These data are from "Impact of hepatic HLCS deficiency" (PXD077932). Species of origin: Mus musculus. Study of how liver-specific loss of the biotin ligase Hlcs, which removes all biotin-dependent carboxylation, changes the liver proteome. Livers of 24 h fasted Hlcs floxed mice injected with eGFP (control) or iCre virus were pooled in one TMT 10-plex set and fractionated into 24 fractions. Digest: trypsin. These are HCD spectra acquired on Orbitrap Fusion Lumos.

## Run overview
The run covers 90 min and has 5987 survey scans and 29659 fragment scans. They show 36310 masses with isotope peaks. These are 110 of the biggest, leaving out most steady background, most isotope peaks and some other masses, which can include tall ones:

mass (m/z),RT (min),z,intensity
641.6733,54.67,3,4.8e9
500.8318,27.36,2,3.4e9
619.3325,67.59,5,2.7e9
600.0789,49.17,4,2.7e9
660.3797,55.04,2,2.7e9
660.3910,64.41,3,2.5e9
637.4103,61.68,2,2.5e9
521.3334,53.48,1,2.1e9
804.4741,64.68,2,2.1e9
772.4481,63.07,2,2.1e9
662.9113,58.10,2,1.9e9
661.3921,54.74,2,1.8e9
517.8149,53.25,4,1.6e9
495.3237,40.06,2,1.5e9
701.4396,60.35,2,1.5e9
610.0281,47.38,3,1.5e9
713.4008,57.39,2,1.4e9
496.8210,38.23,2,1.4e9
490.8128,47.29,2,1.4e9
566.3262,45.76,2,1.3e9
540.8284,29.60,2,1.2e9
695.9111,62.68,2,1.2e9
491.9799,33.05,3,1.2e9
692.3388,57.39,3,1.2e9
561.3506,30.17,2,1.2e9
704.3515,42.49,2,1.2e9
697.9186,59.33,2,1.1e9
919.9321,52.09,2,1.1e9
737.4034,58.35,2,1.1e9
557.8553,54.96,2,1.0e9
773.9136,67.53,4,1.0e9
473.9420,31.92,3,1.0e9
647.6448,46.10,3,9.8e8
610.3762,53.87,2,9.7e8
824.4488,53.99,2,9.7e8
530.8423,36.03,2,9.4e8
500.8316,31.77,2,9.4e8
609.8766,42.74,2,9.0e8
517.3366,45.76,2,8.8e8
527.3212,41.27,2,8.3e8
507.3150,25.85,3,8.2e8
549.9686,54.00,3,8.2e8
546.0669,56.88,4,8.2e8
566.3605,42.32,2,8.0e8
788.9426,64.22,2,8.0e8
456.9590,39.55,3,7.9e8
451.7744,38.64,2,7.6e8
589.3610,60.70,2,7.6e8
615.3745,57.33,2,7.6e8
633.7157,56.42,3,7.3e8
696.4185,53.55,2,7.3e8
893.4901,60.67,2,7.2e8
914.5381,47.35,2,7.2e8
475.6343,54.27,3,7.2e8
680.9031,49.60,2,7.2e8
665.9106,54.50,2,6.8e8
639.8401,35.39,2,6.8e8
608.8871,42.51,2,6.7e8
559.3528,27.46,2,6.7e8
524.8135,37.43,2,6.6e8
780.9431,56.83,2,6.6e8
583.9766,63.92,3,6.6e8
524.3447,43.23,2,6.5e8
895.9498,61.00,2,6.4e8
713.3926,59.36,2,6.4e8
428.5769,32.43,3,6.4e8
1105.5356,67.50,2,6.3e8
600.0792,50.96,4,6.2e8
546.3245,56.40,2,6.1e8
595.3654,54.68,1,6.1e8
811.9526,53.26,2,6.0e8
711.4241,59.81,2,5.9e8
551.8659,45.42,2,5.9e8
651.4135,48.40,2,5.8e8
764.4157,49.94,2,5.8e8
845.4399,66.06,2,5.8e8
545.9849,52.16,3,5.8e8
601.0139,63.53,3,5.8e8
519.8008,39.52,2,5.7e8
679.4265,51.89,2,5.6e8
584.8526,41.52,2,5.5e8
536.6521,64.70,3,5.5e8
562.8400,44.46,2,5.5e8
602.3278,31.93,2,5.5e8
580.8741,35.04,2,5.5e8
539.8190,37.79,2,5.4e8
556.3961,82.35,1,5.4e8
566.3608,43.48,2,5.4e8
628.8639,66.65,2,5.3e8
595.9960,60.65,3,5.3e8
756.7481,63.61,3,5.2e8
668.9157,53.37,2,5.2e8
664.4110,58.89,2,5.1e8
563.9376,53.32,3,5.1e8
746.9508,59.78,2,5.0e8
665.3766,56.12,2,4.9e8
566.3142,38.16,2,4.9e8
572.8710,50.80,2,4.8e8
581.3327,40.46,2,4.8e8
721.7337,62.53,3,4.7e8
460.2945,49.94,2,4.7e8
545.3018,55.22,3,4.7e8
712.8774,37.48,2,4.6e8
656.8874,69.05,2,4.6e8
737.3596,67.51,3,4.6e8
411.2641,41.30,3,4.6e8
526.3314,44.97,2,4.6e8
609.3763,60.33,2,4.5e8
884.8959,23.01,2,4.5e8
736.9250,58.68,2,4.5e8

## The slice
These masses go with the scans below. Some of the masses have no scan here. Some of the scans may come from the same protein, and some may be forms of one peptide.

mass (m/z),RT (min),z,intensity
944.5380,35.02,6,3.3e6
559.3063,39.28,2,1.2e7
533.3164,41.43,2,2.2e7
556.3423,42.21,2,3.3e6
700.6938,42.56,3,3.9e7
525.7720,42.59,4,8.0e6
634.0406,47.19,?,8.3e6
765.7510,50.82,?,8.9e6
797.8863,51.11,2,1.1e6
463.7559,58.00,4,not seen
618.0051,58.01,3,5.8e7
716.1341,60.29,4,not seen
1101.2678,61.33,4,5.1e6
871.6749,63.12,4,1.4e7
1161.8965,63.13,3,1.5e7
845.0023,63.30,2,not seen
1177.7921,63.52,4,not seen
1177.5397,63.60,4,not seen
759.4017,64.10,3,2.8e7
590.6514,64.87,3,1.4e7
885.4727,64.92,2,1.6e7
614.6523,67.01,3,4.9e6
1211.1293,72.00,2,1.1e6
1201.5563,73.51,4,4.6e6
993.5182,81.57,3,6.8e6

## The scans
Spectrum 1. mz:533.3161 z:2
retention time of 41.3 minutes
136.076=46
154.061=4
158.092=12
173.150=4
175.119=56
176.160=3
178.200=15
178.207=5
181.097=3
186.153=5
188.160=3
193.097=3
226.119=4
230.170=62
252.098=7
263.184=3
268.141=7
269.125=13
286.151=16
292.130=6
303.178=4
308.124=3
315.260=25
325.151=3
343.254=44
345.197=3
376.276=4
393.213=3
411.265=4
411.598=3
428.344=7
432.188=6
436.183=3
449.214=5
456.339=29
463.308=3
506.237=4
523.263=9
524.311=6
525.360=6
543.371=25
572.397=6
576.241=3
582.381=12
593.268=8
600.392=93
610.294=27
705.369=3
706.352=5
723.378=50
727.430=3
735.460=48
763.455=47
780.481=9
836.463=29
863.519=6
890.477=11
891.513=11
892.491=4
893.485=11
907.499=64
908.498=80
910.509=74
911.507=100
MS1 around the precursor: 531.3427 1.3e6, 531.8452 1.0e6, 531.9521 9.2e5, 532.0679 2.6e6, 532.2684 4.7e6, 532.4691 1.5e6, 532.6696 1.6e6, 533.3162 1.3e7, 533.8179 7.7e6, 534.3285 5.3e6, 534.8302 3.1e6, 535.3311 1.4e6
Likeliest peptide: [+229.1629]-LISGYQR
Confidence: confident, 99%
From: Pregnancy zone protein (Pzp, Q61838)
Marked peaks: y1 (175.119), y2 (303.178), y4 (523.263), y5 (610.294), y6 (723.378), b1 (343.254), b2 (456.339), b3 (543.371), b4 (600.392), b5 (763.455), b6 (891.513), y1-NH3 (158.092), y2-NH3 (286.151), y3-NH3 (449.214), y4-NH3 (506.237), y5-NH3 (593.268), y6-H2O (705.369), y6-NH3 (706.352), b3-H2O (525.360), b4-H2O (582.381), a1 (315.260), a2 (428.344), a4 (572.397), a5 (735.460), a6 (863.519), prec-H2O^2+ (524.311), internal YQ (292.130), internal SGY (308.124), internal SGYQ (436.183), Imm-Y (136.076), tag ion (230.170)

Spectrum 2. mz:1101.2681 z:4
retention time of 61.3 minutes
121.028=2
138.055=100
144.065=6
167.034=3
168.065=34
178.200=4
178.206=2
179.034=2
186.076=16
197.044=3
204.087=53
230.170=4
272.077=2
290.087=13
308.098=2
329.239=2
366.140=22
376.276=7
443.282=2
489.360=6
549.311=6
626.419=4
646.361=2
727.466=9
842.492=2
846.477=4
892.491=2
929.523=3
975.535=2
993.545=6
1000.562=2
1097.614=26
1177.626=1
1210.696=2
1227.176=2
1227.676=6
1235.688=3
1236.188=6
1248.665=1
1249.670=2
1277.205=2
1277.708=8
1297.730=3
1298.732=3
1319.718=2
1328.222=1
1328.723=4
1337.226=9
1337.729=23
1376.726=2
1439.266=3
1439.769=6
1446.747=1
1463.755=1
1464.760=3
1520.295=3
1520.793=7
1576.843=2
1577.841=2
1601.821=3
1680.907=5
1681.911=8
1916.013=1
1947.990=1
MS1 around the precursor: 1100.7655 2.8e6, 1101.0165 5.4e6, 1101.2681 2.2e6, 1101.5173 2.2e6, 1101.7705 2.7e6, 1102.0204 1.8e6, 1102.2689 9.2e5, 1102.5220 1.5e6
Likeliest peptide: [+229.1629]-VN[+1929.6719]LSFPSAQSLPASDTHLK[+229.1629] picked at isotope +2
Confidence: fairly confident, 90%
From: Pregnancy zone protein (Pzp, Q61838)
Marked peaks: y1 (376.276), y2 (489.360), y3 (626.419), y4 (727.466), y5 (842.492), y6 (929.523), y7 (1000.562), y8 (1097.614), y8^2+ (549.311), y9 (1210.696), y10 (1297.730), y14 (1680.907), b1 (329.239), b2 (443.282), ox HexNAc fragment (138.055), ox HexNAc fragment (144.065), ox HexNAc-2H2O (168.065), ox HexNAc-H2O (186.076), ox HexNAc (204.087), ox NeuGc-H2O (290.087), ox NeuGc (308.098), ox HexHexNAc (366.140), Y0^2+ (1235.688), Y1^2+ (1337.226), tag ion (230.170), Y0^2+ isotope (1236.188), y10 isotope (1298.732), Y1^2+ isotope (1337.729), y14 isotope (1681.911)

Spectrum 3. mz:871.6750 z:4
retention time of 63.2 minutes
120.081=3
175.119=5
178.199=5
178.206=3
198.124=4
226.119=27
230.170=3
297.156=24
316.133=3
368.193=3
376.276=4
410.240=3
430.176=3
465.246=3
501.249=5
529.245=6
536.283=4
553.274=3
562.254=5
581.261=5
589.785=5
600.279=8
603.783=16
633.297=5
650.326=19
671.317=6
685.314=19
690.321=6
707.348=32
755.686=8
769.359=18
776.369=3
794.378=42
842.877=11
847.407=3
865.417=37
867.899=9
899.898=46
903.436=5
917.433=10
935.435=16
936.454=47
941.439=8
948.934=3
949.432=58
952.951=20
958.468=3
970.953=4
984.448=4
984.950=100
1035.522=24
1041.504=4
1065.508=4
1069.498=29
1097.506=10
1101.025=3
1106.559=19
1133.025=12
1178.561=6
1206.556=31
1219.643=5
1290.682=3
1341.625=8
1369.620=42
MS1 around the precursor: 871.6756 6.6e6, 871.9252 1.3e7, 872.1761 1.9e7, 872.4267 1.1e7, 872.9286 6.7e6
Likeliest peptide: [+229.1629]-FC[+57.0215]QEFQHYPAM[+15.9949]GGVAPQALAVAASGPGSSFR
Confidence: confident, 99%
From: Pregnancy zone protein (Pzp, Q61838)
Marked peaks: y1 (175.119), y5 (553.274), y6 (650.326), y7 (707.348), y9 (865.417), y10 (936.454), y11 (1035.522), y12 (1106.559), y13 (1219.643), y14 (1290.682), b4 (794.378), b5 (941.439), b6 (1069.498), b7 (1206.556), b7^2+ (603.783), b8 (1369.620), b8^2+ (685.314), b10^2+ (769.359), b11^2+ (842.877), b13^2+ (899.898), b14^2+ (949.432), b15^2+ (984.950), b17^2+ (1097.506), b18^2+ (1133.025), y6-NH3 (633.297), y7-NH3 (690.321), y9-H2O (847.407), a6 (1041.504), a7 (1178.561), a8 (1341.625), internal PQ-CO (198.124), internal PQ (226.119), internal APQ (297.156), internal PAM[+15.9949] (316.133), internal APQA (368.193), internal PQAL (410.240), internal PAM[+15.9949]GG (430.176), internal PAM[+15.9949]GGV (529.245), Imm-F (120.081), tag ion (230.170)

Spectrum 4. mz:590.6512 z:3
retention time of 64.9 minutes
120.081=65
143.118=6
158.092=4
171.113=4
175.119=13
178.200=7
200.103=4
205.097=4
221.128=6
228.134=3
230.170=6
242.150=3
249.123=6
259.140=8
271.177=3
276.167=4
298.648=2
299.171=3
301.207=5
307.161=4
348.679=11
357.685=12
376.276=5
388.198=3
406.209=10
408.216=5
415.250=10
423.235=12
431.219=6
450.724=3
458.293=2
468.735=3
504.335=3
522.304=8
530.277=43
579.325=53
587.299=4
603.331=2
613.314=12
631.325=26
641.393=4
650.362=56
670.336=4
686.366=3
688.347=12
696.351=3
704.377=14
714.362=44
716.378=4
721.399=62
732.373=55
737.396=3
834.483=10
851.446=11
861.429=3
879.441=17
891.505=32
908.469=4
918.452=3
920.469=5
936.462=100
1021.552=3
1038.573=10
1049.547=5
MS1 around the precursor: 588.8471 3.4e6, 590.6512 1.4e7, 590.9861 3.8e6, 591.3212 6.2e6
Likeliest peptide: [+229.1629]-ANDTTFGLAAGVFTR
Confidence: confident, 99%
From: 4-trimethylaminobutyraldehyde dehydrogenase (Aldh9a1, Q9JLJ2)
Marked peaks: y1 (175.119), y2 (276.167), y3 (423.235), y4 (522.304), y5 (579.325), y6 (650.362), y7 (721.399), y8 (834.483), y9 (891.505), y10 (1038.573), b1 (301.207), b2 (415.250), b3 (530.277), b4 (631.325), b5 (732.373), b6 (879.441), b7 (936.462), b8 (1049.547), y1-NH3 (158.092), y2-NH3 (259.140), y3-NH3 (406.209), y7-NH3 (704.377), y10-NH3 (1021.552), b4-H2O (613.314), b5-H2O (714.362), b6-H2O (861.429), b7-H2O (918.452), a4 (603.331), a6 (851.446), a7 (908.469), internal GL-CO (143.118), internal GL (171.113), internal AAG (200.103), internal FG (205.097), internal TF-CO (221.128), internal AGV (228.134), internal GLA (242.150), internal TF (249.123), internal AAGV (299.171), Imm-F (120.081), tag ion (230.170)

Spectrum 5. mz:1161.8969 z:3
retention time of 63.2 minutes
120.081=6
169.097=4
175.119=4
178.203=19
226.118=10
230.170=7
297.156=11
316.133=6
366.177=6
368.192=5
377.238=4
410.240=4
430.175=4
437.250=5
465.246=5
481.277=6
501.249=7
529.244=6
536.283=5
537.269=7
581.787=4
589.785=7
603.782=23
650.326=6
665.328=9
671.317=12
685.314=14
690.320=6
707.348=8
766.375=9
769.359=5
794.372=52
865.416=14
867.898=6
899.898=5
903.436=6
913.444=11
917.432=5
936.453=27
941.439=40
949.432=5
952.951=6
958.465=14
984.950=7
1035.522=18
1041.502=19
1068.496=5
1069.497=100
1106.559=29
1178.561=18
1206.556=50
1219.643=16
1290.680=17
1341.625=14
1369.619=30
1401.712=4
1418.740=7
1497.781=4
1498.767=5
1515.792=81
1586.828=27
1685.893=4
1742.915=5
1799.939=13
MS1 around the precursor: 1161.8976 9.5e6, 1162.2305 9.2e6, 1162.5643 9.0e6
The same neutral mass as scan 3, at another charge and at about the same time. Recurring here: scan 3's y6, y7, y9, y10, y11, y12, y13 and y14.
Likeliest peptide: [+229.1629]-FC[+57.0215]QEFQHYPAM[+15.9949]GGVAPQALAVAASGPGSSFR
Confidence: confident, 98%
From: Pregnancy zone protein (Pzp, Q61838)
Marked peaks: y1 (175.119), y6 (650.326), y7 (707.348), y9 (865.416), y10 (936.453), y11 (1035.522), y12 (1106.559), y13 (1219.643), y14 (1290.680), y15 (1418.740), y16 (1515.792), y17 (1586.828), y18 (1685.893), y19 (1742.915), y20 (1799.939), b1 (377.238), b2 (537.269), b3 (665.328), b4 (794.372), b5 (941.439), b6 (1069.497), b7 (1206.556), b7^2+ (603.782), b8 (1369.619), b8^2+ (685.314), b10^2+ (769.359), b13^2+ (899.898), b14^2+ (949.432), b15^2+ (984.950), y7-NH3 (690.320), y15-NH3 (1401.712), y16-H2O (1497.781), y16-NH3 (1498.767), a4 (766.375), a5 (913.444), a6 (1041.502), a7 (1178.561), a8 (1341.625), internal PA (169.097), internal PQ (226.118), internal APQ (297.156), internal PAM[+15.9949] (316.133), internal APQA (368.192), internal PQAL (410.240), internal PAM[+15.9949]GG (430.175), internal PQALA (481.277), internal PAM[+15.9949]GGV (529.244), Imm-F (120.081), tag ion (230.170)

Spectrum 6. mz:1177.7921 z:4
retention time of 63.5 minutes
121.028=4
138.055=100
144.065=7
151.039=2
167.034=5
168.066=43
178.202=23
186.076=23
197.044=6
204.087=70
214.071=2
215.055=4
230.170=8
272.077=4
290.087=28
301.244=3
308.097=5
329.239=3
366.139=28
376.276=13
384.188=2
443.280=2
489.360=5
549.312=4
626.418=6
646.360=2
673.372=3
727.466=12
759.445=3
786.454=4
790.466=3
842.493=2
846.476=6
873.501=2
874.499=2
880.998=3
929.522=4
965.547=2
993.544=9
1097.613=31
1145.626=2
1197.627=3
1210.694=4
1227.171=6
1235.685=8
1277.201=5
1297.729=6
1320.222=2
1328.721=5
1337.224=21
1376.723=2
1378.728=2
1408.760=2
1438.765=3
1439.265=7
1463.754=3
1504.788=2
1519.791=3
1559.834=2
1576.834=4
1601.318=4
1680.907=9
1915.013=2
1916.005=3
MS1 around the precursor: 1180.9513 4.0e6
Likeliest peptide: [+229.1629]-VN[+2236.7623]LSFPSAQSLPASDTHLK[+229.1629] picked at isotope +1
Confidence: fairly confident, 90%
From: Pregnancy zone protein (Pzp, Q61838)
Marked peaks: y1 (376.276), y2 (489.360), y3 (626.418), y4 (727.466), y5 (842.493), y6 (929.522), y8 (1097.613), y8^2+ (549.312), y9 (1210.694), y10 (1297.729), y14 (1680.907), y16 (1915.013), b1 (329.239), b2 (443.280), b5 (790.466), y11-NH3 (1408.760), a1 (301.244), ox HexNAc fragment (138.055), ox HexNAc fragment (144.065), ox HexNAc-2H2O (168.066), ox HexNAc-H2O (186.076), ox HexNAc (204.087), ox NeuGc-H2O (290.087), ox NeuGc (308.097), ox HexHexNAc (366.139), Y0^2+ (1235.685), Y1^2+ (1337.224), Y2^2+ (1438.765), Y3^2+ (1519.791), internal PSAQ (384.188), tag ion (230.170), Y2^2+ isotope (1439.265), y16 isotope (1916.005)

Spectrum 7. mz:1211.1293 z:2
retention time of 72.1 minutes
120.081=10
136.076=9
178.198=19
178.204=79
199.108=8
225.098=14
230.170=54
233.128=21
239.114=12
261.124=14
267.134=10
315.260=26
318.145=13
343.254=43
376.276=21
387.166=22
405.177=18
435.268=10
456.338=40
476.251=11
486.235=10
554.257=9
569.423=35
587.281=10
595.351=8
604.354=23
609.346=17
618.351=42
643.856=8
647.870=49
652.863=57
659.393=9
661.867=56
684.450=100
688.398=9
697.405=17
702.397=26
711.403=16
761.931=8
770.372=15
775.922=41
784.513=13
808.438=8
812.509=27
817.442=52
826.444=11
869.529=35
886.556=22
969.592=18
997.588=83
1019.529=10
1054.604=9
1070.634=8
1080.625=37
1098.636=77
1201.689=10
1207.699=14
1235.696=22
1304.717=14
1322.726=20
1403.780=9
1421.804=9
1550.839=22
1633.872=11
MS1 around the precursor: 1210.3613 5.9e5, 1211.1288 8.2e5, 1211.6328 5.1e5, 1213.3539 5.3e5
Likeliest peptide: [+229.1629]-ILLDQGQTHSVETPYGSVTF
Confidence: confident, 99%
From: Protein NDRG2 (Ndrg2, Q9QYG0)
Marked peaks: y2 (267.134), y7 (770.372), b1 (343.254), b2 (456.338), b3 (569.423), b4 (684.450), b5 (812.509), b6 (869.529), b7 (997.588), b8 (1098.636), b9 (1235.696), b10 (1322.726), b10^2+ (661.867), b11 (1421.804), b11^2+ (711.403), b12 (1550.839), b12^2+ (775.922), b13^2+ (826.444), b8-H2O (1080.625), b10-H2O (1304.717), b10-H2O^2+ (652.863), b11-H2O (1403.780), b11-H2O^2+ (702.397), b13-H2O (1633.872), b13-H2O^2+ (817.442), b17-H2O^2+ (1019.529), a1 (315.260), a5 (784.513), a7 (969.592), a8 (1070.634), a9 (1207.699), internal TP (199.108), internal HS (225.098), internal PY-CO (233.128), internal TH (239.114), internal PY (261.124), internal PYG (318.145), internal PYGS (405.177), Imm-F (120.081), Imm-Y (136.076), tag ion (230.170)

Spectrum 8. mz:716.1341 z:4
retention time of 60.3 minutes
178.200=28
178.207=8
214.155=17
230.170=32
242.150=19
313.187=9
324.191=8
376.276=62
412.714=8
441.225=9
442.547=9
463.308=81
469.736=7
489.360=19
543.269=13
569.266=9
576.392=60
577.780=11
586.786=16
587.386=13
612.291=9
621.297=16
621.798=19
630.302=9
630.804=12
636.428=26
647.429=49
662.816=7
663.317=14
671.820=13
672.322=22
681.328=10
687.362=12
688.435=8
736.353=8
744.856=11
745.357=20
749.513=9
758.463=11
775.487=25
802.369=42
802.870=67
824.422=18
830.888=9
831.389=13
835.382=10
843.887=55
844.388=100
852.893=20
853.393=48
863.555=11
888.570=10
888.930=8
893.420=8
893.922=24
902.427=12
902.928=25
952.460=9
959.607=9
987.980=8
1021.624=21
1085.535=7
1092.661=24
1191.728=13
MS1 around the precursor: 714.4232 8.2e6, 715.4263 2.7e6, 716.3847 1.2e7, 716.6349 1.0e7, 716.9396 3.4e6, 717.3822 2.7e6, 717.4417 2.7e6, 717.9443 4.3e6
Likeliest peptide: [+229.1629]-QQNSHGGFSSTQDTVVALQALSK[+229.1629]
Confidence: confident, 99%
From: Pregnancy zone protein (Pzp, Q61838)
Marked peaks: y1 (376.276), y2 (463.308), y3 (576.392), y4 (647.429), y5 (775.487), y6 (888.570), y7 (959.607), b4 (687.362), b5 (824.422), b5^2+ (412.714), b6^2+ (441.225), b7^2+ (469.736), b8 (1085.535), b8^2+ (543.269), b9^2+ (586.786), b10^2+ (630.302), b12^2+ (744.856), b13^2+ (802.369), b14^2+ (852.893), b15^2+ (902.427), y5-NH3 (758.463), b9-H2O^2+ (577.780), b10-H2O^2+ (621.297), b11-H2O^2+ (671.820), b14-H2O^2+ (843.887), b15-H2O^2+ (893.420), b15-NH3^2+ (893.922), internal LQ-CO (214.155), internal LQ (242.150), internal ALQ (313.187), tag ion (230.170), b10-H2O^2+ isotope (621.798), b10^2+ isotope (630.804), b12^2+ isotope (745.357), b13^2+ isotope (802.870), b14-H2O^2+ isotope (844.388)

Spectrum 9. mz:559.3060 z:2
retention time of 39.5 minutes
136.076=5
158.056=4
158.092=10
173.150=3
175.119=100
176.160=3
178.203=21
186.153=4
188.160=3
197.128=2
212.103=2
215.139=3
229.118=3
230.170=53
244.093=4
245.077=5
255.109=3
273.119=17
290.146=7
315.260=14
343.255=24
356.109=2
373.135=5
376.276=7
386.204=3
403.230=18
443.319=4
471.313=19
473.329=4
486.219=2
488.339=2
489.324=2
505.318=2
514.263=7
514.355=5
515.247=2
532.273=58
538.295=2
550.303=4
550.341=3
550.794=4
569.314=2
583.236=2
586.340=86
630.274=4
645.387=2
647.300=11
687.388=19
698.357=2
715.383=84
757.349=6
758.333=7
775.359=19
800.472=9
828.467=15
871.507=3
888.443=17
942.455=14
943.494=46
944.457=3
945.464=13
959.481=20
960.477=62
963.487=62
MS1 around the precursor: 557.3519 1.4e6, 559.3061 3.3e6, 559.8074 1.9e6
Likeliest peptide: [+229.1629]-LQDEIDR
Confidence: confident, 99%
From: Cytochrome P450 3A25 (Cyp3a25, O09158)
Marked peaks: y1 (175.119), y2 (290.146), y3 (403.230), y4 (532.273), y5 (647.300), y6 (775.359), b1 (343.255), b2 (471.313), b3 (586.340), b4 (715.383), b5 (828.467), b6 (943.494), y1-NH3 (158.092), y2-NH3 (273.119), y3-NH3 (386.204), y4-H2O (514.263), y4-NH3 (515.247), y5-NH3 (630.274), y6-H2O (757.349), y6-NH3 (758.333), b3-NH3 (569.314), b4-NH3 (698.357), a1 (315.260), a2 (443.319), a4 (687.388), a5 (800.472), prec-H2O^2+ (550.303), prec-NH3^2+ (550.794), internal ID (229.118), internal QD (244.093), internal DE (245.077), internal QDE (373.135), internal QDEI (486.219), tag ion (230.170)

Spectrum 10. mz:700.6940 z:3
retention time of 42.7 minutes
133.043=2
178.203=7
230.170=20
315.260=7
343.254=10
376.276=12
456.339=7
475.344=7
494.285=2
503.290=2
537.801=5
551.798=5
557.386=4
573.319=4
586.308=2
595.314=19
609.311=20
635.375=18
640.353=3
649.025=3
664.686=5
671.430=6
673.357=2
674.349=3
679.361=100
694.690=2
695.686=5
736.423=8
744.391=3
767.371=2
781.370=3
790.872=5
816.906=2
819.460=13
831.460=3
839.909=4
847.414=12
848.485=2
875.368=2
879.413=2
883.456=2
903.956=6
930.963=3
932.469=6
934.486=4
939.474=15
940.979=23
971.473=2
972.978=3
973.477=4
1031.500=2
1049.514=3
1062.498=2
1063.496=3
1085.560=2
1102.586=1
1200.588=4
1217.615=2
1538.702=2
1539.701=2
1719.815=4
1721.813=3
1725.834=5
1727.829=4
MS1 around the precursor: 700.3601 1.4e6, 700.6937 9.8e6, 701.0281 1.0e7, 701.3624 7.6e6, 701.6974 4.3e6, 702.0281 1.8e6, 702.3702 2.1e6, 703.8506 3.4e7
Likeliest peptide: [+229.1629]-ILTNC[+57.0215]RDDM[+15.9949]TC[+57.0215]VK[+229.1629]
Confidence: confident, 99%
From: 4-trimethylaminobutyraldehyde dehydrogenase (Aldh9a1, Q9JLJ2)
Marked peaks: y1 (376.276), y2 (475.344), y3 (635.375), y4 (736.423), y5 (883.456), y12^2+ (879.413), b1 (343.254), b2 (456.339), b3 (557.386), b4 (671.430), b5 (831.460), b6^2+ (494.285), b7 (1102.586), b7^2+ (551.798), b8 (1217.615), b8^2+ (609.311), y5-CH4SO (819.460), y6-CH4SO (934.486), y7-CH4SO (1049.514), y12-CH4SO^2+ (847.414), b7-NH3 (1085.560), b8-NH3 (1200.588), a1 (315.260), prec-CH4SO^3+ (679.361), prec-H2O^3+ (694.690), Imm-C(cam) (133.043), tag ion (230.170)

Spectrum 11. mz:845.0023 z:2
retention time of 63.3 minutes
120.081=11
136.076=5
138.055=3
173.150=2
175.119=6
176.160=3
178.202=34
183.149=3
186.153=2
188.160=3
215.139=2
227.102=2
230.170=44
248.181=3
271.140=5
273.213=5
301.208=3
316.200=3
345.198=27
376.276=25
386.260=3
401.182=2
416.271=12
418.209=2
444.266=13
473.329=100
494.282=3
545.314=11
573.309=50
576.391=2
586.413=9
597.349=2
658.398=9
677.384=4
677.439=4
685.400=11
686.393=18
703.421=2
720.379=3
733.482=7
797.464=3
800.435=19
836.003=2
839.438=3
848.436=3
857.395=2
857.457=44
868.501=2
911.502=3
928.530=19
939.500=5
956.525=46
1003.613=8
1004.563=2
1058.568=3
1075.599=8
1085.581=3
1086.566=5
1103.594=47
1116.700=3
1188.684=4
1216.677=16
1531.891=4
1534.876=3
Likeliest peptide: [+229.1629]-DVEINGVFIPK[+229.1629]
Confidence: confident, 99%
From: Cytochrome P450 3A25 (Cyp3a25, O09158)
Marked peaks: y1 (376.276), y2 (473.329), y3 (586.413), y4 (733.482), y7 (1003.613), y8 (1116.700), b1 (345.198), b2 (444.266), b3 (573.309), b4 (686.393), b5 (800.435), b6 (857.457), b7 (956.525), b8 (1103.594), b9 (1216.677), b7-NH3 (939.500), b8-H2O (1085.581), b8-NH3 (1086.566), a2 (416.271), a3 (545.314), a4 (658.398), a7 (928.530), a8 (1075.599), a9 (1188.684), prec-H2O^2+ (836.003), internal NGV (271.140), internal NGVF (418.209), Imm-F (120.081), tag ion (230.170)

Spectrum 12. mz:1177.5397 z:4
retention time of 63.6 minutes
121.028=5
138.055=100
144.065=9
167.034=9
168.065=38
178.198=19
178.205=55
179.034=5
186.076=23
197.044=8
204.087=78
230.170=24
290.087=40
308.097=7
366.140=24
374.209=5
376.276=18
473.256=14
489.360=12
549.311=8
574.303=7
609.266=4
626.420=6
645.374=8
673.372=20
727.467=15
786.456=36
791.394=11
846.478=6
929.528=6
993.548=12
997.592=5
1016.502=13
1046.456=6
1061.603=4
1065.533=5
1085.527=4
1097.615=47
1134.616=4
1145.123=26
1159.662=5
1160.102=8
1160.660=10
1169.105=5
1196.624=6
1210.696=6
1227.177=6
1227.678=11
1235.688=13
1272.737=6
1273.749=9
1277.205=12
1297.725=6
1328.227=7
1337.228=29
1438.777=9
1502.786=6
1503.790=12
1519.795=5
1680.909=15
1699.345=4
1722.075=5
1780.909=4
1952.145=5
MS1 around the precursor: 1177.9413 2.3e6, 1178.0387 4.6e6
Likeliest peptide: [+229.1629]-VN[+2236.7623]LSFPSAQSLPASDTHLK[+229.1629]
Confidence: fairly confident, 90%
From: Pregnancy zone protein (Pzp, Q61838)
Marked peaks: y1 (376.276), y2 (489.360), y3 (626.420), y4 (727.467), y6 (929.528), y8 (1097.615), y8^2+ (549.311), y9 (1210.696), y10 (1297.725), y14 (1680.909), ox HexNAc fragment (138.055), ox HexNAc fragment (144.065), ox HexNAc-2H2O (168.065), ox HexNAc-H2O (186.076), ox HexNAc (204.087), ox NeuGc-H2O (290.087), ox NeuGc (308.097), ox HexHexNAc (366.140), Y0^2+ (1235.688), Y1^2+ (1337.228), Y2^2+ (1438.777), Y3^2+ (1519.795), internal PASDTH (609.266), tag ion (230.170)

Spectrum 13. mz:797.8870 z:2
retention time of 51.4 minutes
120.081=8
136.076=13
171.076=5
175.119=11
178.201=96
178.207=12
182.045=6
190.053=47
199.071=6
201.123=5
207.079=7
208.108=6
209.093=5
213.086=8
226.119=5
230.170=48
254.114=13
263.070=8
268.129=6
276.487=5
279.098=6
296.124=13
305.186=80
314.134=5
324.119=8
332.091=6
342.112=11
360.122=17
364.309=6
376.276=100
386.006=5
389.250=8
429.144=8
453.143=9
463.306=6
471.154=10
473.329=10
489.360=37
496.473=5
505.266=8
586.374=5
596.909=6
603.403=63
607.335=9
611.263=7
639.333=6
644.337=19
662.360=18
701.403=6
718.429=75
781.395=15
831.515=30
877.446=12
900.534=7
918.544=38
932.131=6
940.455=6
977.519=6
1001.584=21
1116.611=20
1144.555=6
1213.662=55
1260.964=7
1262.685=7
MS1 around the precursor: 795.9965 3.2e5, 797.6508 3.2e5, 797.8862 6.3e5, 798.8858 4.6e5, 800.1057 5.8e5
Likeliest peptide: [+42.0106]-M[+15.9949]QPDM[+15.9949]SLDNIK[+229.1629]
Confidence: confident, 99%
From: Receptor-interacting serine/threonine-protein kinase 1 (Ripk1, Q60855)
Marked peaks: y1 (376.276), y2 (489.360), y3 (603.403), y4 (718.429), y5 (831.515), y6 (918.544), y9^2+ (639.333), b1 (190.053), y3-NH3 (586.374), y4-NH3 (701.403), y6-H2O (900.534), y7-CH4SO (1001.584), y8-CH4SO (1116.611), y9-CH4SO (1213.662), y9-CH4SO^2+ (607.335), b2-CH4SO (254.114), internal PDM[+15.9949] (360.122), tag ion (230.170)

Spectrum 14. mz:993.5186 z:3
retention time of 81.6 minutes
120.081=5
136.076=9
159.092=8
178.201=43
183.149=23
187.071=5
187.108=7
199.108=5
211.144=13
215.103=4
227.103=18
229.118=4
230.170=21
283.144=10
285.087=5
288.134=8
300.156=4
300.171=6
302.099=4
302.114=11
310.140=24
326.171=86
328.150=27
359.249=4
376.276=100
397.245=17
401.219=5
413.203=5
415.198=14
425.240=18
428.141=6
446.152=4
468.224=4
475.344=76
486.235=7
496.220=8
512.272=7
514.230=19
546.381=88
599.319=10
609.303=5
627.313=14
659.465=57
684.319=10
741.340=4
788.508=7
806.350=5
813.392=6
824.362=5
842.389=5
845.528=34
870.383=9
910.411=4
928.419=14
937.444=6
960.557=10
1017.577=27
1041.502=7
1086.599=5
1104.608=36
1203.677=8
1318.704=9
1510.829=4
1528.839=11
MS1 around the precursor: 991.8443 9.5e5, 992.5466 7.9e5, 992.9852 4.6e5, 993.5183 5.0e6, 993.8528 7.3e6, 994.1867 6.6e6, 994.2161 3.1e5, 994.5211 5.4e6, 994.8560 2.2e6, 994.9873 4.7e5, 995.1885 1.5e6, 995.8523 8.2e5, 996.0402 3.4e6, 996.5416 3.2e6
Likeliest peptide: YFPETWIWDLVPLDVSGDGELAVK[+229.1629]
Confidence: confident, 99%
From: Pregnancy zone protein (Pzp, Q61838)
Marked peaks: y1 (376.276), y2 (475.344), y3 (546.381), y4 (659.465), y5 (788.508), y6 (845.528), y7 (960.557), y8 (1017.577), y9 (1104.608), y10 (1203.677), y11 (1318.704), y13 (1528.839), b6 (824.362), b7 (937.444), y1-NH3 (359.249), y9-H2O (1086.599), y13-H2O (1510.829), b6-H2O (806.350), a2 (283.144), internal PL-CO (183.149), internal GE (187.071), internal VS (187.108), internal PE-CO (199.108), internal PL (211.144), internal DV (215.103), internal PE (227.103), internal DL (229.118), internal TW (288.134), internal GEL (300.156), internal WI (300.171), internal DGE (302.099), internal WD (302.114), internal PET-H2O (310.140), internal PLD (326.171), internal PET (328.150), internal TWI (401.219), internal IWD (415.198), internal DLVP (425.240), internal PLDVS (512.272), internal PETW (514.230), internal PETWI (627.313), internal PETWIW (813.392), Imm-F (120.081), Imm-Y (136.076), Imm-W (159.092), tag ion (230.170)

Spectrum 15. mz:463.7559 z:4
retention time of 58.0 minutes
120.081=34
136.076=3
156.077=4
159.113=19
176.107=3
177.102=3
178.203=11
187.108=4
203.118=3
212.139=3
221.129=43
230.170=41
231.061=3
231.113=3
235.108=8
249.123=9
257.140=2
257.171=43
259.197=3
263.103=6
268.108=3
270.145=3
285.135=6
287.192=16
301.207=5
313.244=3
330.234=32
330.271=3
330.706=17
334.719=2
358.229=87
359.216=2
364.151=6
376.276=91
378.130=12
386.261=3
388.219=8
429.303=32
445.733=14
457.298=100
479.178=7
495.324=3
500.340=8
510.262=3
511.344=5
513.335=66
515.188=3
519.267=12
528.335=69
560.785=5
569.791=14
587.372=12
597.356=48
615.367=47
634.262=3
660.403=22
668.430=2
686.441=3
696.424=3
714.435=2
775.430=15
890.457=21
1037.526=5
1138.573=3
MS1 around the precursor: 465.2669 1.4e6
Likeliest peptide: [+229.1629]-GAVASVTFDDFHK[+229.1629]
Confidence: confident, 99%
From: Major vault protein (Mvp, Q9EQK5)
Marked peaks: y1 (376.276), y2 (513.335), y2^2+ (257.171), y3 (660.403), y3^2+ (330.706), y4 (775.430), y4^2+ (388.219), y5 (890.457), y5^2+ (445.733), y6 (1037.526), y6^2+ (519.267), y7 (1138.573), y7^2+ (569.791), b1 (287.192), b2 (358.229), b3 (457.298), b4 (528.335), b5 (615.367), b6 (714.435), y2-H2O (495.324), y6-H2O^2+ (510.262), y7-H2O^2+ (560.785), b5-H2O (597.356), b6-H2O (696.424), a1 (259.197), a2 (330.234), a3 (429.303), a4 (500.340), a5 (587.372), a6 (686.441), internal SV-CO (159.113), internal SV (187.108), internal TF-CO (221.129), internal DD (231.061), internal TF-H2O (231.113), internal FD-CO (235.108), internal TF (249.123), internal FH-CO (257.140), internal FD (263.103), internal FH (285.135), internal TFD (364.151), internal FDD (378.130), internal TFDD (479.178), internal DDFH (515.188), Imm-F (120.081), tag ion (230.170)

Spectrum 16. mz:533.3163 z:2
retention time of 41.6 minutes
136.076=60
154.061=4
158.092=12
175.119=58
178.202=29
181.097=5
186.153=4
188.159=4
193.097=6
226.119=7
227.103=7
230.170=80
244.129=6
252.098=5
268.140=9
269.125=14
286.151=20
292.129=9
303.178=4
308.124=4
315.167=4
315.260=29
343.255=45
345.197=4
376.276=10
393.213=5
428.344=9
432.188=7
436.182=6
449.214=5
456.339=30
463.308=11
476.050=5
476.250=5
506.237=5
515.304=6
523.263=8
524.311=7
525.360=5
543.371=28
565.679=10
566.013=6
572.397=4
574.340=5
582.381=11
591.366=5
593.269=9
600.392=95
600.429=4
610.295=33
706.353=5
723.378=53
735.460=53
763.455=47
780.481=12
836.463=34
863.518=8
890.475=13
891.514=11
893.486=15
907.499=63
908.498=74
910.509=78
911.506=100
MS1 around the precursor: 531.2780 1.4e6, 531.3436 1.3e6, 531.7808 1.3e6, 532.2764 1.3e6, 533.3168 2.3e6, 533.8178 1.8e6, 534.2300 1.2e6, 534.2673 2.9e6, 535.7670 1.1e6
The same precursor as scan 1 and at about the same time. The peaks in common include that scan's b4, b5, b6, y1, y2, y4, y5 and y6.
Likeliest peptide: [+229.1629]-LISGYQR
Confidence: confident, 99%
From: Pregnancy zone protein (Pzp, Q61838)
Marked peaks: y1 (175.119), y2 (303.178), y4 (523.263), y5 (610.295), y6 (723.378), b1 (343.255), b2 (456.339), b3 (543.371), b4 (600.392), b5 (763.455), b6 (891.514), y1-NH3 (158.092), y2-NH3 (286.151), y3-NH3 (449.214), y4-NH3 (506.237), y5-NH3 (593.269), y6-NH3 (706.353), b3-H2O (525.360), b4-H2O (582.381), a1 (315.260), a2 (428.344), a4 (572.397), a5 (735.460), a6 (863.518), prec-H2O^2+ (524.311), internal YQ (292.129), internal SGY (308.124), internal SGYQ (436.182), Imm-Y (136.076), tag ion (230.170)

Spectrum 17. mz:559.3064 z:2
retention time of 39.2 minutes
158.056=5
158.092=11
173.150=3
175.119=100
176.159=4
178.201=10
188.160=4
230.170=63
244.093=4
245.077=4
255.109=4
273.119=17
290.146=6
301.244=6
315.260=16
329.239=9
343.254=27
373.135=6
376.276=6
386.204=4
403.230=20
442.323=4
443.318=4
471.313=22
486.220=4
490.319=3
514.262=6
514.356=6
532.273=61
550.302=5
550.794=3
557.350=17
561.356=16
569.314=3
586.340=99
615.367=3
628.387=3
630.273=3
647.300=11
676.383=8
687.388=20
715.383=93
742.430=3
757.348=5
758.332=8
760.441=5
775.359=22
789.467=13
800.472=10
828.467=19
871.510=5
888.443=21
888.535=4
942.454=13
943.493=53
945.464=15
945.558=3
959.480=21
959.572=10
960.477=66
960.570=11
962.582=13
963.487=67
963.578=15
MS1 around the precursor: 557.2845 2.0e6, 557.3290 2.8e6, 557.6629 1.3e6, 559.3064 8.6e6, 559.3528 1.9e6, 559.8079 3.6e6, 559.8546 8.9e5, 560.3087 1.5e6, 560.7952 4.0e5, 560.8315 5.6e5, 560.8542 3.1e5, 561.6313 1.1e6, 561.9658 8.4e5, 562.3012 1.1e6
Same precursor as scan 9 and at about the same time. The peaks in common include that scan's b5, b6, y1, y2, y3, y4, y5 and y6.
Likeliest peptide: [+229.1629]-LQDEIDR
Confidence: confident, 99%
From: Cytochrome P450 3A25 (Cyp3a25, O09158)
Marked peaks: y1 (175.119), y2 (290.146), y3 (403.230), y4 (532.273), y5 (647.300), y6 (775.359), b1 (343.254), b2 (471.313), b3 (586.340), b4 (715.383), b5 (828.467), b6 (943.493), y1-NH3 (158.092), y2-NH3 (273.119), y3-NH3 (386.204), y4-H2O (514.262), y5-NH3 (630.273), y6-H2O (757.348), y6-NH3 (758.332), b3-NH3 (569.314), a1 (315.260), a2 (443.318), a4 (687.388), a5 (800.472), prec-H2O^2+ (550.302), prec-NH3^2+ (550.794), internal QD (244.093), internal DE (245.077), internal QDE (373.135), internal QDEI (486.220), tag ion (230.170)

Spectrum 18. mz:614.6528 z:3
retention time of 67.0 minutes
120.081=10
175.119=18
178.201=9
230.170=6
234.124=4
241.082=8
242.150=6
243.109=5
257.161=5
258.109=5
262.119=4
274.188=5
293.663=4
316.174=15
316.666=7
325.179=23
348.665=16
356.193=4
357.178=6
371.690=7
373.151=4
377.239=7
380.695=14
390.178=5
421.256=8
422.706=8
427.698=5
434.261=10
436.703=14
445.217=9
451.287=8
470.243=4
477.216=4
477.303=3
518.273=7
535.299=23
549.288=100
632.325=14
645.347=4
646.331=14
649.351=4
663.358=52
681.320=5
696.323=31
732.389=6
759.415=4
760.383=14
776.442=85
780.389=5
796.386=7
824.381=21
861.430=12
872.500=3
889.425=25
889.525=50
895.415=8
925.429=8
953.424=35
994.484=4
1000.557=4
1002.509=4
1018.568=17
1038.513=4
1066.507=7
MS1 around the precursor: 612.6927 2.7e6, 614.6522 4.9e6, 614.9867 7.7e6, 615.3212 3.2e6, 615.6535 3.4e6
Likeliest peptide: [+229.1629]-FGDM[+15.9949]QEIIQNFVR
Confidence: confident, 99%
From: Protein NDRG2 (Ndrg2, Q9QYG0)
Marked peaks: y1 (175.119), y2 (274.188), y3 (421.256), y4 (535.299), y5 (663.358), y6 (776.442), y7 (889.525), y8 (1018.568), b1 (377.239), b2 (434.261), b3 (549.288), b4 (696.323), b5 (824.381), b6 (953.424), b7 (1066.507), y2-NH3 (257.161), y4-NH3 (518.273), y5-NH3 (646.331), y6-NH3 (759.415), y7-NH3 (872.500), y8-H2O (1000.557), b4-CH4SO (632.325), b5-CH4SO (760.383), b6-CH4SO (889.425), b7-CH4SO (1002.509), a5 (796.386), a6 (925.429), a7 (1038.513), internal NF-CO (234.124), internal IQ (242.150), internal QN (243.109), internal QE (258.109), internal NF (262.119), internal IQN (356.193), internal QNF (390.178), Imm-F (120.081), tag ion (230.170)

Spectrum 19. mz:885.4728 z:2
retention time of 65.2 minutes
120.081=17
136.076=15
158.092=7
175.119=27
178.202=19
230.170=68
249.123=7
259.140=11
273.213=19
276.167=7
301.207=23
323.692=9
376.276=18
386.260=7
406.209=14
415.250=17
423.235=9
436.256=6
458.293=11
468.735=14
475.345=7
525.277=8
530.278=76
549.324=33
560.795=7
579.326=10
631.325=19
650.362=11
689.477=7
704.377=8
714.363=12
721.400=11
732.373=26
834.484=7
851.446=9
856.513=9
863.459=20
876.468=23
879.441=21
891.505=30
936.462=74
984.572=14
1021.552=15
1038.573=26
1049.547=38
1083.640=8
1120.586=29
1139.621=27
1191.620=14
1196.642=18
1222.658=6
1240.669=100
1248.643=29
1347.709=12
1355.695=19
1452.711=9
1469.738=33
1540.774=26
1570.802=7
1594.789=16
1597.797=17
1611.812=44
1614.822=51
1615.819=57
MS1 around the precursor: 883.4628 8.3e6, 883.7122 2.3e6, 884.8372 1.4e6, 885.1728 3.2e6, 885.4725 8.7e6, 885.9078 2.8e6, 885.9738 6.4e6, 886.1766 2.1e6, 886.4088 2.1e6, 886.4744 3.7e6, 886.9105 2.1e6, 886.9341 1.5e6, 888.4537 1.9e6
The same neutral mass as scan 4, at another charge and at about the same time. Shared peaks include scan 4's y2, y3, y5, y6, y7, y8, y9 and y10.
Likeliest peptide: [+229.1629]-ANDTTFGLAAGVFTR
Confidence: confident, 99%
From: 4-trimethylaminobutyraldehyde dehydrogenase (Aldh9a1, Q9JLJ2)
Marked peaks: y1 (175.119), y2 (276.167), y3 (423.235), y5 (579.326), y6 (650.362), y7 (721.400), y8 (834.484), y9 (891.505), y10 (1038.573), y11 (1139.621), y12 (1240.669), y13 (1355.695), y14 (1469.738), b1 (301.207), b2 (415.250), b3 (530.278), b4 (631.325), b5 (732.373), b6 (879.441), b7 (936.462), b8 (1049.547), b9 (1120.586), b10 (1191.620), b11 (1248.643), b12 (1347.709), y1-NH3 (158.092), y2-NH3 (259.140), y3-NH3 (406.209), y7-NH3 (704.377), y10-NH3 (1021.552), y12-H2O (1222.658), y14-NH3 (1452.711), b5-H2O (714.363), a1 (273.213), a6 (851.446), prec-H2O^2+ (876.468), internal TF (249.123), Imm-F (120.081), tag ion (230.170)

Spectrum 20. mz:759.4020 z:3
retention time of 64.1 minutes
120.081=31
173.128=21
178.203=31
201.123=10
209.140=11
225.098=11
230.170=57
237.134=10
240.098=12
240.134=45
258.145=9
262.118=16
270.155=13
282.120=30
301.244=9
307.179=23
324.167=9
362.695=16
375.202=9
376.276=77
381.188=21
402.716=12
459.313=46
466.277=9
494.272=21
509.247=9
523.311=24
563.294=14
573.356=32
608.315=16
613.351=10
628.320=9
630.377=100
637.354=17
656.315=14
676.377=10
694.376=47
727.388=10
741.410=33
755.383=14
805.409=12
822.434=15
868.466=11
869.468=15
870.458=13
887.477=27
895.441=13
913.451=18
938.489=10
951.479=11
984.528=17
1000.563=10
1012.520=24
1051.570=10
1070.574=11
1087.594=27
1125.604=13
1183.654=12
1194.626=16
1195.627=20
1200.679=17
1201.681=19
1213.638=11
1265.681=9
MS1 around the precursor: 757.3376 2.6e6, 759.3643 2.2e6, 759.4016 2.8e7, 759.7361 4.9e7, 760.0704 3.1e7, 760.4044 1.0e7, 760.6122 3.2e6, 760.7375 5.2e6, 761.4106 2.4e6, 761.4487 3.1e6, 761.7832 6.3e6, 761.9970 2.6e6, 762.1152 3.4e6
Likeliest peptide: GSIFNLGSHVLSLEQGNM[+15.9949]K[+229.1629]
Confidence: confident, 99%
From: Pregnancy zone protein (Pzp, Q61838)
Marked peaks: y1 (376.276), y2 (523.311), y3 (637.354), y4 (694.376), y5 (822.434), y6 (951.479), b3 (258.145), b9 (913.451), b10 (1012.520), b11 (1125.604), y2-CH4SO (459.313), y3-CH4SO (573.356), y4-CH4SO (630.377), y5-NH3 (805.409), y6-CH4SO (887.477), y7-CH4SO (1000.563), y8-CH4SO (1087.594), y9-CH4SO (1200.679), b3-H2O (240.134), b9-H2O (895.441), b12-H2O (1194.626), a10 (984.528), internal GSH (282.120), internal SHV (324.167), internal IFN (375.202), internal GSHV (381.188), Imm-F (120.081), tag ion (230.170), b12-H2O isotope (1195.627), y9-CH4SO isotope (1201.681)

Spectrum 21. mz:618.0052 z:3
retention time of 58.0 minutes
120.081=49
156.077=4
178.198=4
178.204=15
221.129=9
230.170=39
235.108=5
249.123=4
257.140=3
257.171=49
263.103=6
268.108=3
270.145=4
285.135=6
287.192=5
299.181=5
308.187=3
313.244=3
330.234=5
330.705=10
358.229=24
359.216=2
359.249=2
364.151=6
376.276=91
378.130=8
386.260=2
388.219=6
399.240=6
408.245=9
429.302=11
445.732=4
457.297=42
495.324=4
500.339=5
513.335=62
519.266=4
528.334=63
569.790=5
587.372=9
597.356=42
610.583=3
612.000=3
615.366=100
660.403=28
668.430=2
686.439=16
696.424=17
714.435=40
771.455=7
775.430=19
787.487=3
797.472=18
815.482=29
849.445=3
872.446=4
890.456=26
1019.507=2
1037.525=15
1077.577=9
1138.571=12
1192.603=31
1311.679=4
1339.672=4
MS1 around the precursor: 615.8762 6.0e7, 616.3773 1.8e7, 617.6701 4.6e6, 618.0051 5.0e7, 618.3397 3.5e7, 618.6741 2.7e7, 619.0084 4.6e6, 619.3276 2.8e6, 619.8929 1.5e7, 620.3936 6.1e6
Same neutral mass as scan 15, at another charge and at about the same time. Recurring here: that scan's y4, y4^2+, y5, y5^2+, y6, y6^2+, y7 and y7^2+.
Likeliest peptide: [+229.1629]-GAVASVTFDDFHK[+229.1629]
Confidence: confident, 99%
From: Major vault protein (Mvp, Q9EQK5)
Marked peaks: y1 (376.276), y2 (513.335), y2^2+ (257.171), y3 (660.403), y3^2+ (330.705), y4 (775.430), y4^2+ (388.219), y5 (890.456), y5^2+ (445.732), y6 (1037.525), y6^2+ (519.266), y7 (1138.571), y7^2+ (569.790), b1 (287.192), b2 (358.229), b3 (457.297), b4 (528.334), b5 (615.366), b6 (714.435), b7 (815.482), b9 (1077.577), b10 (1192.603), b11 (1339.672), y1-NH3 (359.249), y2-H2O (495.324), y5-H2O (872.446), y6-H2O (1019.507), b5-H2O (597.356), b6-H2O (696.424), b7-H2O (797.472), a2 (330.234), a3 (429.302), a4 (500.339), a5 (587.372), a6 (686.439), a7 (787.487), a11 (1311.679), prec-H2O^3+ (612.000), internal TF-CO (221.129), internal FD-CO (235.108), internal TF (249.123), internal FH-CO (257.140), internal FD (263.103), internal FH (285.135), internal TFD (364.151), internal FDD (378.130), Imm-F (120.081), tag ion (230.170)

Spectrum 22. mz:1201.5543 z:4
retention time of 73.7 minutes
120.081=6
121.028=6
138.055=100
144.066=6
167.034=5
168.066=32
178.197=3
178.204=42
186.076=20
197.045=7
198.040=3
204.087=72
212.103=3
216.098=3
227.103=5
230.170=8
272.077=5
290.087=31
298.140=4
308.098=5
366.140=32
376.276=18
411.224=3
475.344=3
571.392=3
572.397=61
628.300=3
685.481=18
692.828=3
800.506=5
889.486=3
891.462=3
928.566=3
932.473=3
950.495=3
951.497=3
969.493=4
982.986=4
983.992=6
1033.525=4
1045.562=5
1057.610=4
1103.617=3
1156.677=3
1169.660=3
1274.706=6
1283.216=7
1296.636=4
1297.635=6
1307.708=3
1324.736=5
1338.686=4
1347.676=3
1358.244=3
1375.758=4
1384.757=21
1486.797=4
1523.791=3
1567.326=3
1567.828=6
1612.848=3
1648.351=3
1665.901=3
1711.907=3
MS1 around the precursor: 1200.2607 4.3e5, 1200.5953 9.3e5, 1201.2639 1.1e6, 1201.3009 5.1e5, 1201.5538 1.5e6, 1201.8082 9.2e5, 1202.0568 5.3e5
Likeliest peptide: [+229.1629]-LTN[+2236.7623]QTLGFSFAVEQDIPVK[+229.1629] picked at isotope +1
Confidence: fairly confident, 90%
From: Pregnancy zone protein (Pzp, Q61838)
Marked peaks: y1 (376.276), y2 (475.344), y3 (572.397), y4 (685.481), y5 (800.506), y6 (928.566), y7 (1057.610), y8 (1156.677), y13 (1665.901), ox HexNAc fragment (138.055), ox HexNAc fragment (144.066), ox HexNAc-2H2O (168.066), ox HexNAc-H2O (186.076), ox HexNAc (204.087), ox NeuGc-H2O (290.087), ox NeuGc (308.098), ox HexHexNAc (366.140), Y0^2+ (1283.216), Y1^2+ (1384.757), Y3^2+ (1567.326), Y4^2+ (1648.351), internal TN (216.098), Imm-F (120.081), tag ion (230.170), Y3^2+ isotope (1567.828)

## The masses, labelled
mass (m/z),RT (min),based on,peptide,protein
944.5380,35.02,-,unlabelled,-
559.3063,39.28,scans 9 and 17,[+229.1629]-LQDEIDR,Cyp3a25
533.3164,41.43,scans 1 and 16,[+229.1629]-LISGYQR,Pzp
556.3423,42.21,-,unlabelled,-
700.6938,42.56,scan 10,[+229.1629]-ILTNC[+57.0215]RDDM[+15.9949]TC[+57.0215]VK[+229.1629],Aldh9a1
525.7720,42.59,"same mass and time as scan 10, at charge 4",[+229.1629]-ILTNC[+57.0215]RDDM[+15.9949]TC[+57.0215]VK[+229.1629],Aldh9a1
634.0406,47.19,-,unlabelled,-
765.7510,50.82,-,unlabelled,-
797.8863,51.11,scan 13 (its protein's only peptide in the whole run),[+42.0106]-M[+15.9949]QPDM[+15.9949]SLDNIK[+229.1629],Ripk1 (rests on one peptide)
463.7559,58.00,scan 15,[+229.1629]-GAVASVTFDDFHK[+229.1629],Mvp
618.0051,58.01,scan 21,[+229.1629]-GAVASVTFDDFHK[+229.1629],Mvp
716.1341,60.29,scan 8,[+229.1629]-QQNSHGGFSSTQDTVVALQALSK[+229.1629],Pzp
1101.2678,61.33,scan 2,[+229.1629]-VN[+1929.6719]LSFPSAQSLPASDTHLK[+229.1629] picked at isotope +2,Pzp
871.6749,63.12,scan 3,[+229.1629]-FC[+57.0215]QEFQHYPAM[+15.9949]GGVAPQALAVAASGPGSSFR,Pzp
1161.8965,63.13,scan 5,[+229.1629]-FC[+57.0215]QEFQHYPAM[+15.9949]GGVAPQALAVAASGPGSSFR,Pzp
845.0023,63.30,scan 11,[+229.1629]-DVEINGVFIPK[+229.1629],Cyp3a25
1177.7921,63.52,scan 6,[+229.1629]-VN[+2236.7623]LSFPSAQSLPASDTHLK[+229.1629] picked at isotope +1,Pzp
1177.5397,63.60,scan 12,[+229.1629]-VN[+2236.7623]LSFPSAQSLPASDTHLK[+229.1629],Pzp
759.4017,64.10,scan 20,GSIFNLGSHVLSLEQGNM[+15.9949]K[+229.1629],Pzp
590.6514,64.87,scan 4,[+229.1629]-ANDTTFGLAAGVFTR,Aldh9a1
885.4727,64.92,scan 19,[+229.1629]-ANDTTFGLAAGVFTR,Aldh9a1
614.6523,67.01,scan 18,[+229.1629]-FGDM[+15.9949]QEIIQNFVR,Ndrg2
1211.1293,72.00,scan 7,[+229.1629]-ILLDQGQTHSVETPYGSVTF,Ndrg2
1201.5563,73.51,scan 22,[+229.1629]-LTN[+2236.7623]QTLGFSFAVEQDIPVK[+229.1629] picked at isotope +1,Pzp
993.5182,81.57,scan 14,YFPETWIWDLVPLDVSGDGELAVK[+229.1629],Pzp

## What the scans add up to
- Scans 1, 2, 3, 5, 6, 8, 12, 14, 16, 20 and 22: 7 peptides of Pregnancy zone protein (Pzp, Q61838). These scans cover residues 502-520, 567-585, 688-718, 746-769, 1020-1026, 1259-1281 and 1441-1459 of its 1495 residues.
- Scans 4, 10 and 19: 2 peptides of 4-trimethylaminobutyraldehyde dehydrogenase (Aldh9a1, Q9JLJ2). These scans cover residues 377-389 and 412-426 of its 494 residues.
- Scans 7 and 18: 2 peptides of Protein NDRG2 (Ndrg2, Q9QYG0). These scans cover residues 33-52 and 85-97 of its 371 residues.
- Scans 9, 11 and 17: 2 peptides of Cytochrome P450 3A25 (Cyp3a25, O09158). These scans cover residues 331-337 and 380-390 of its 503 residues.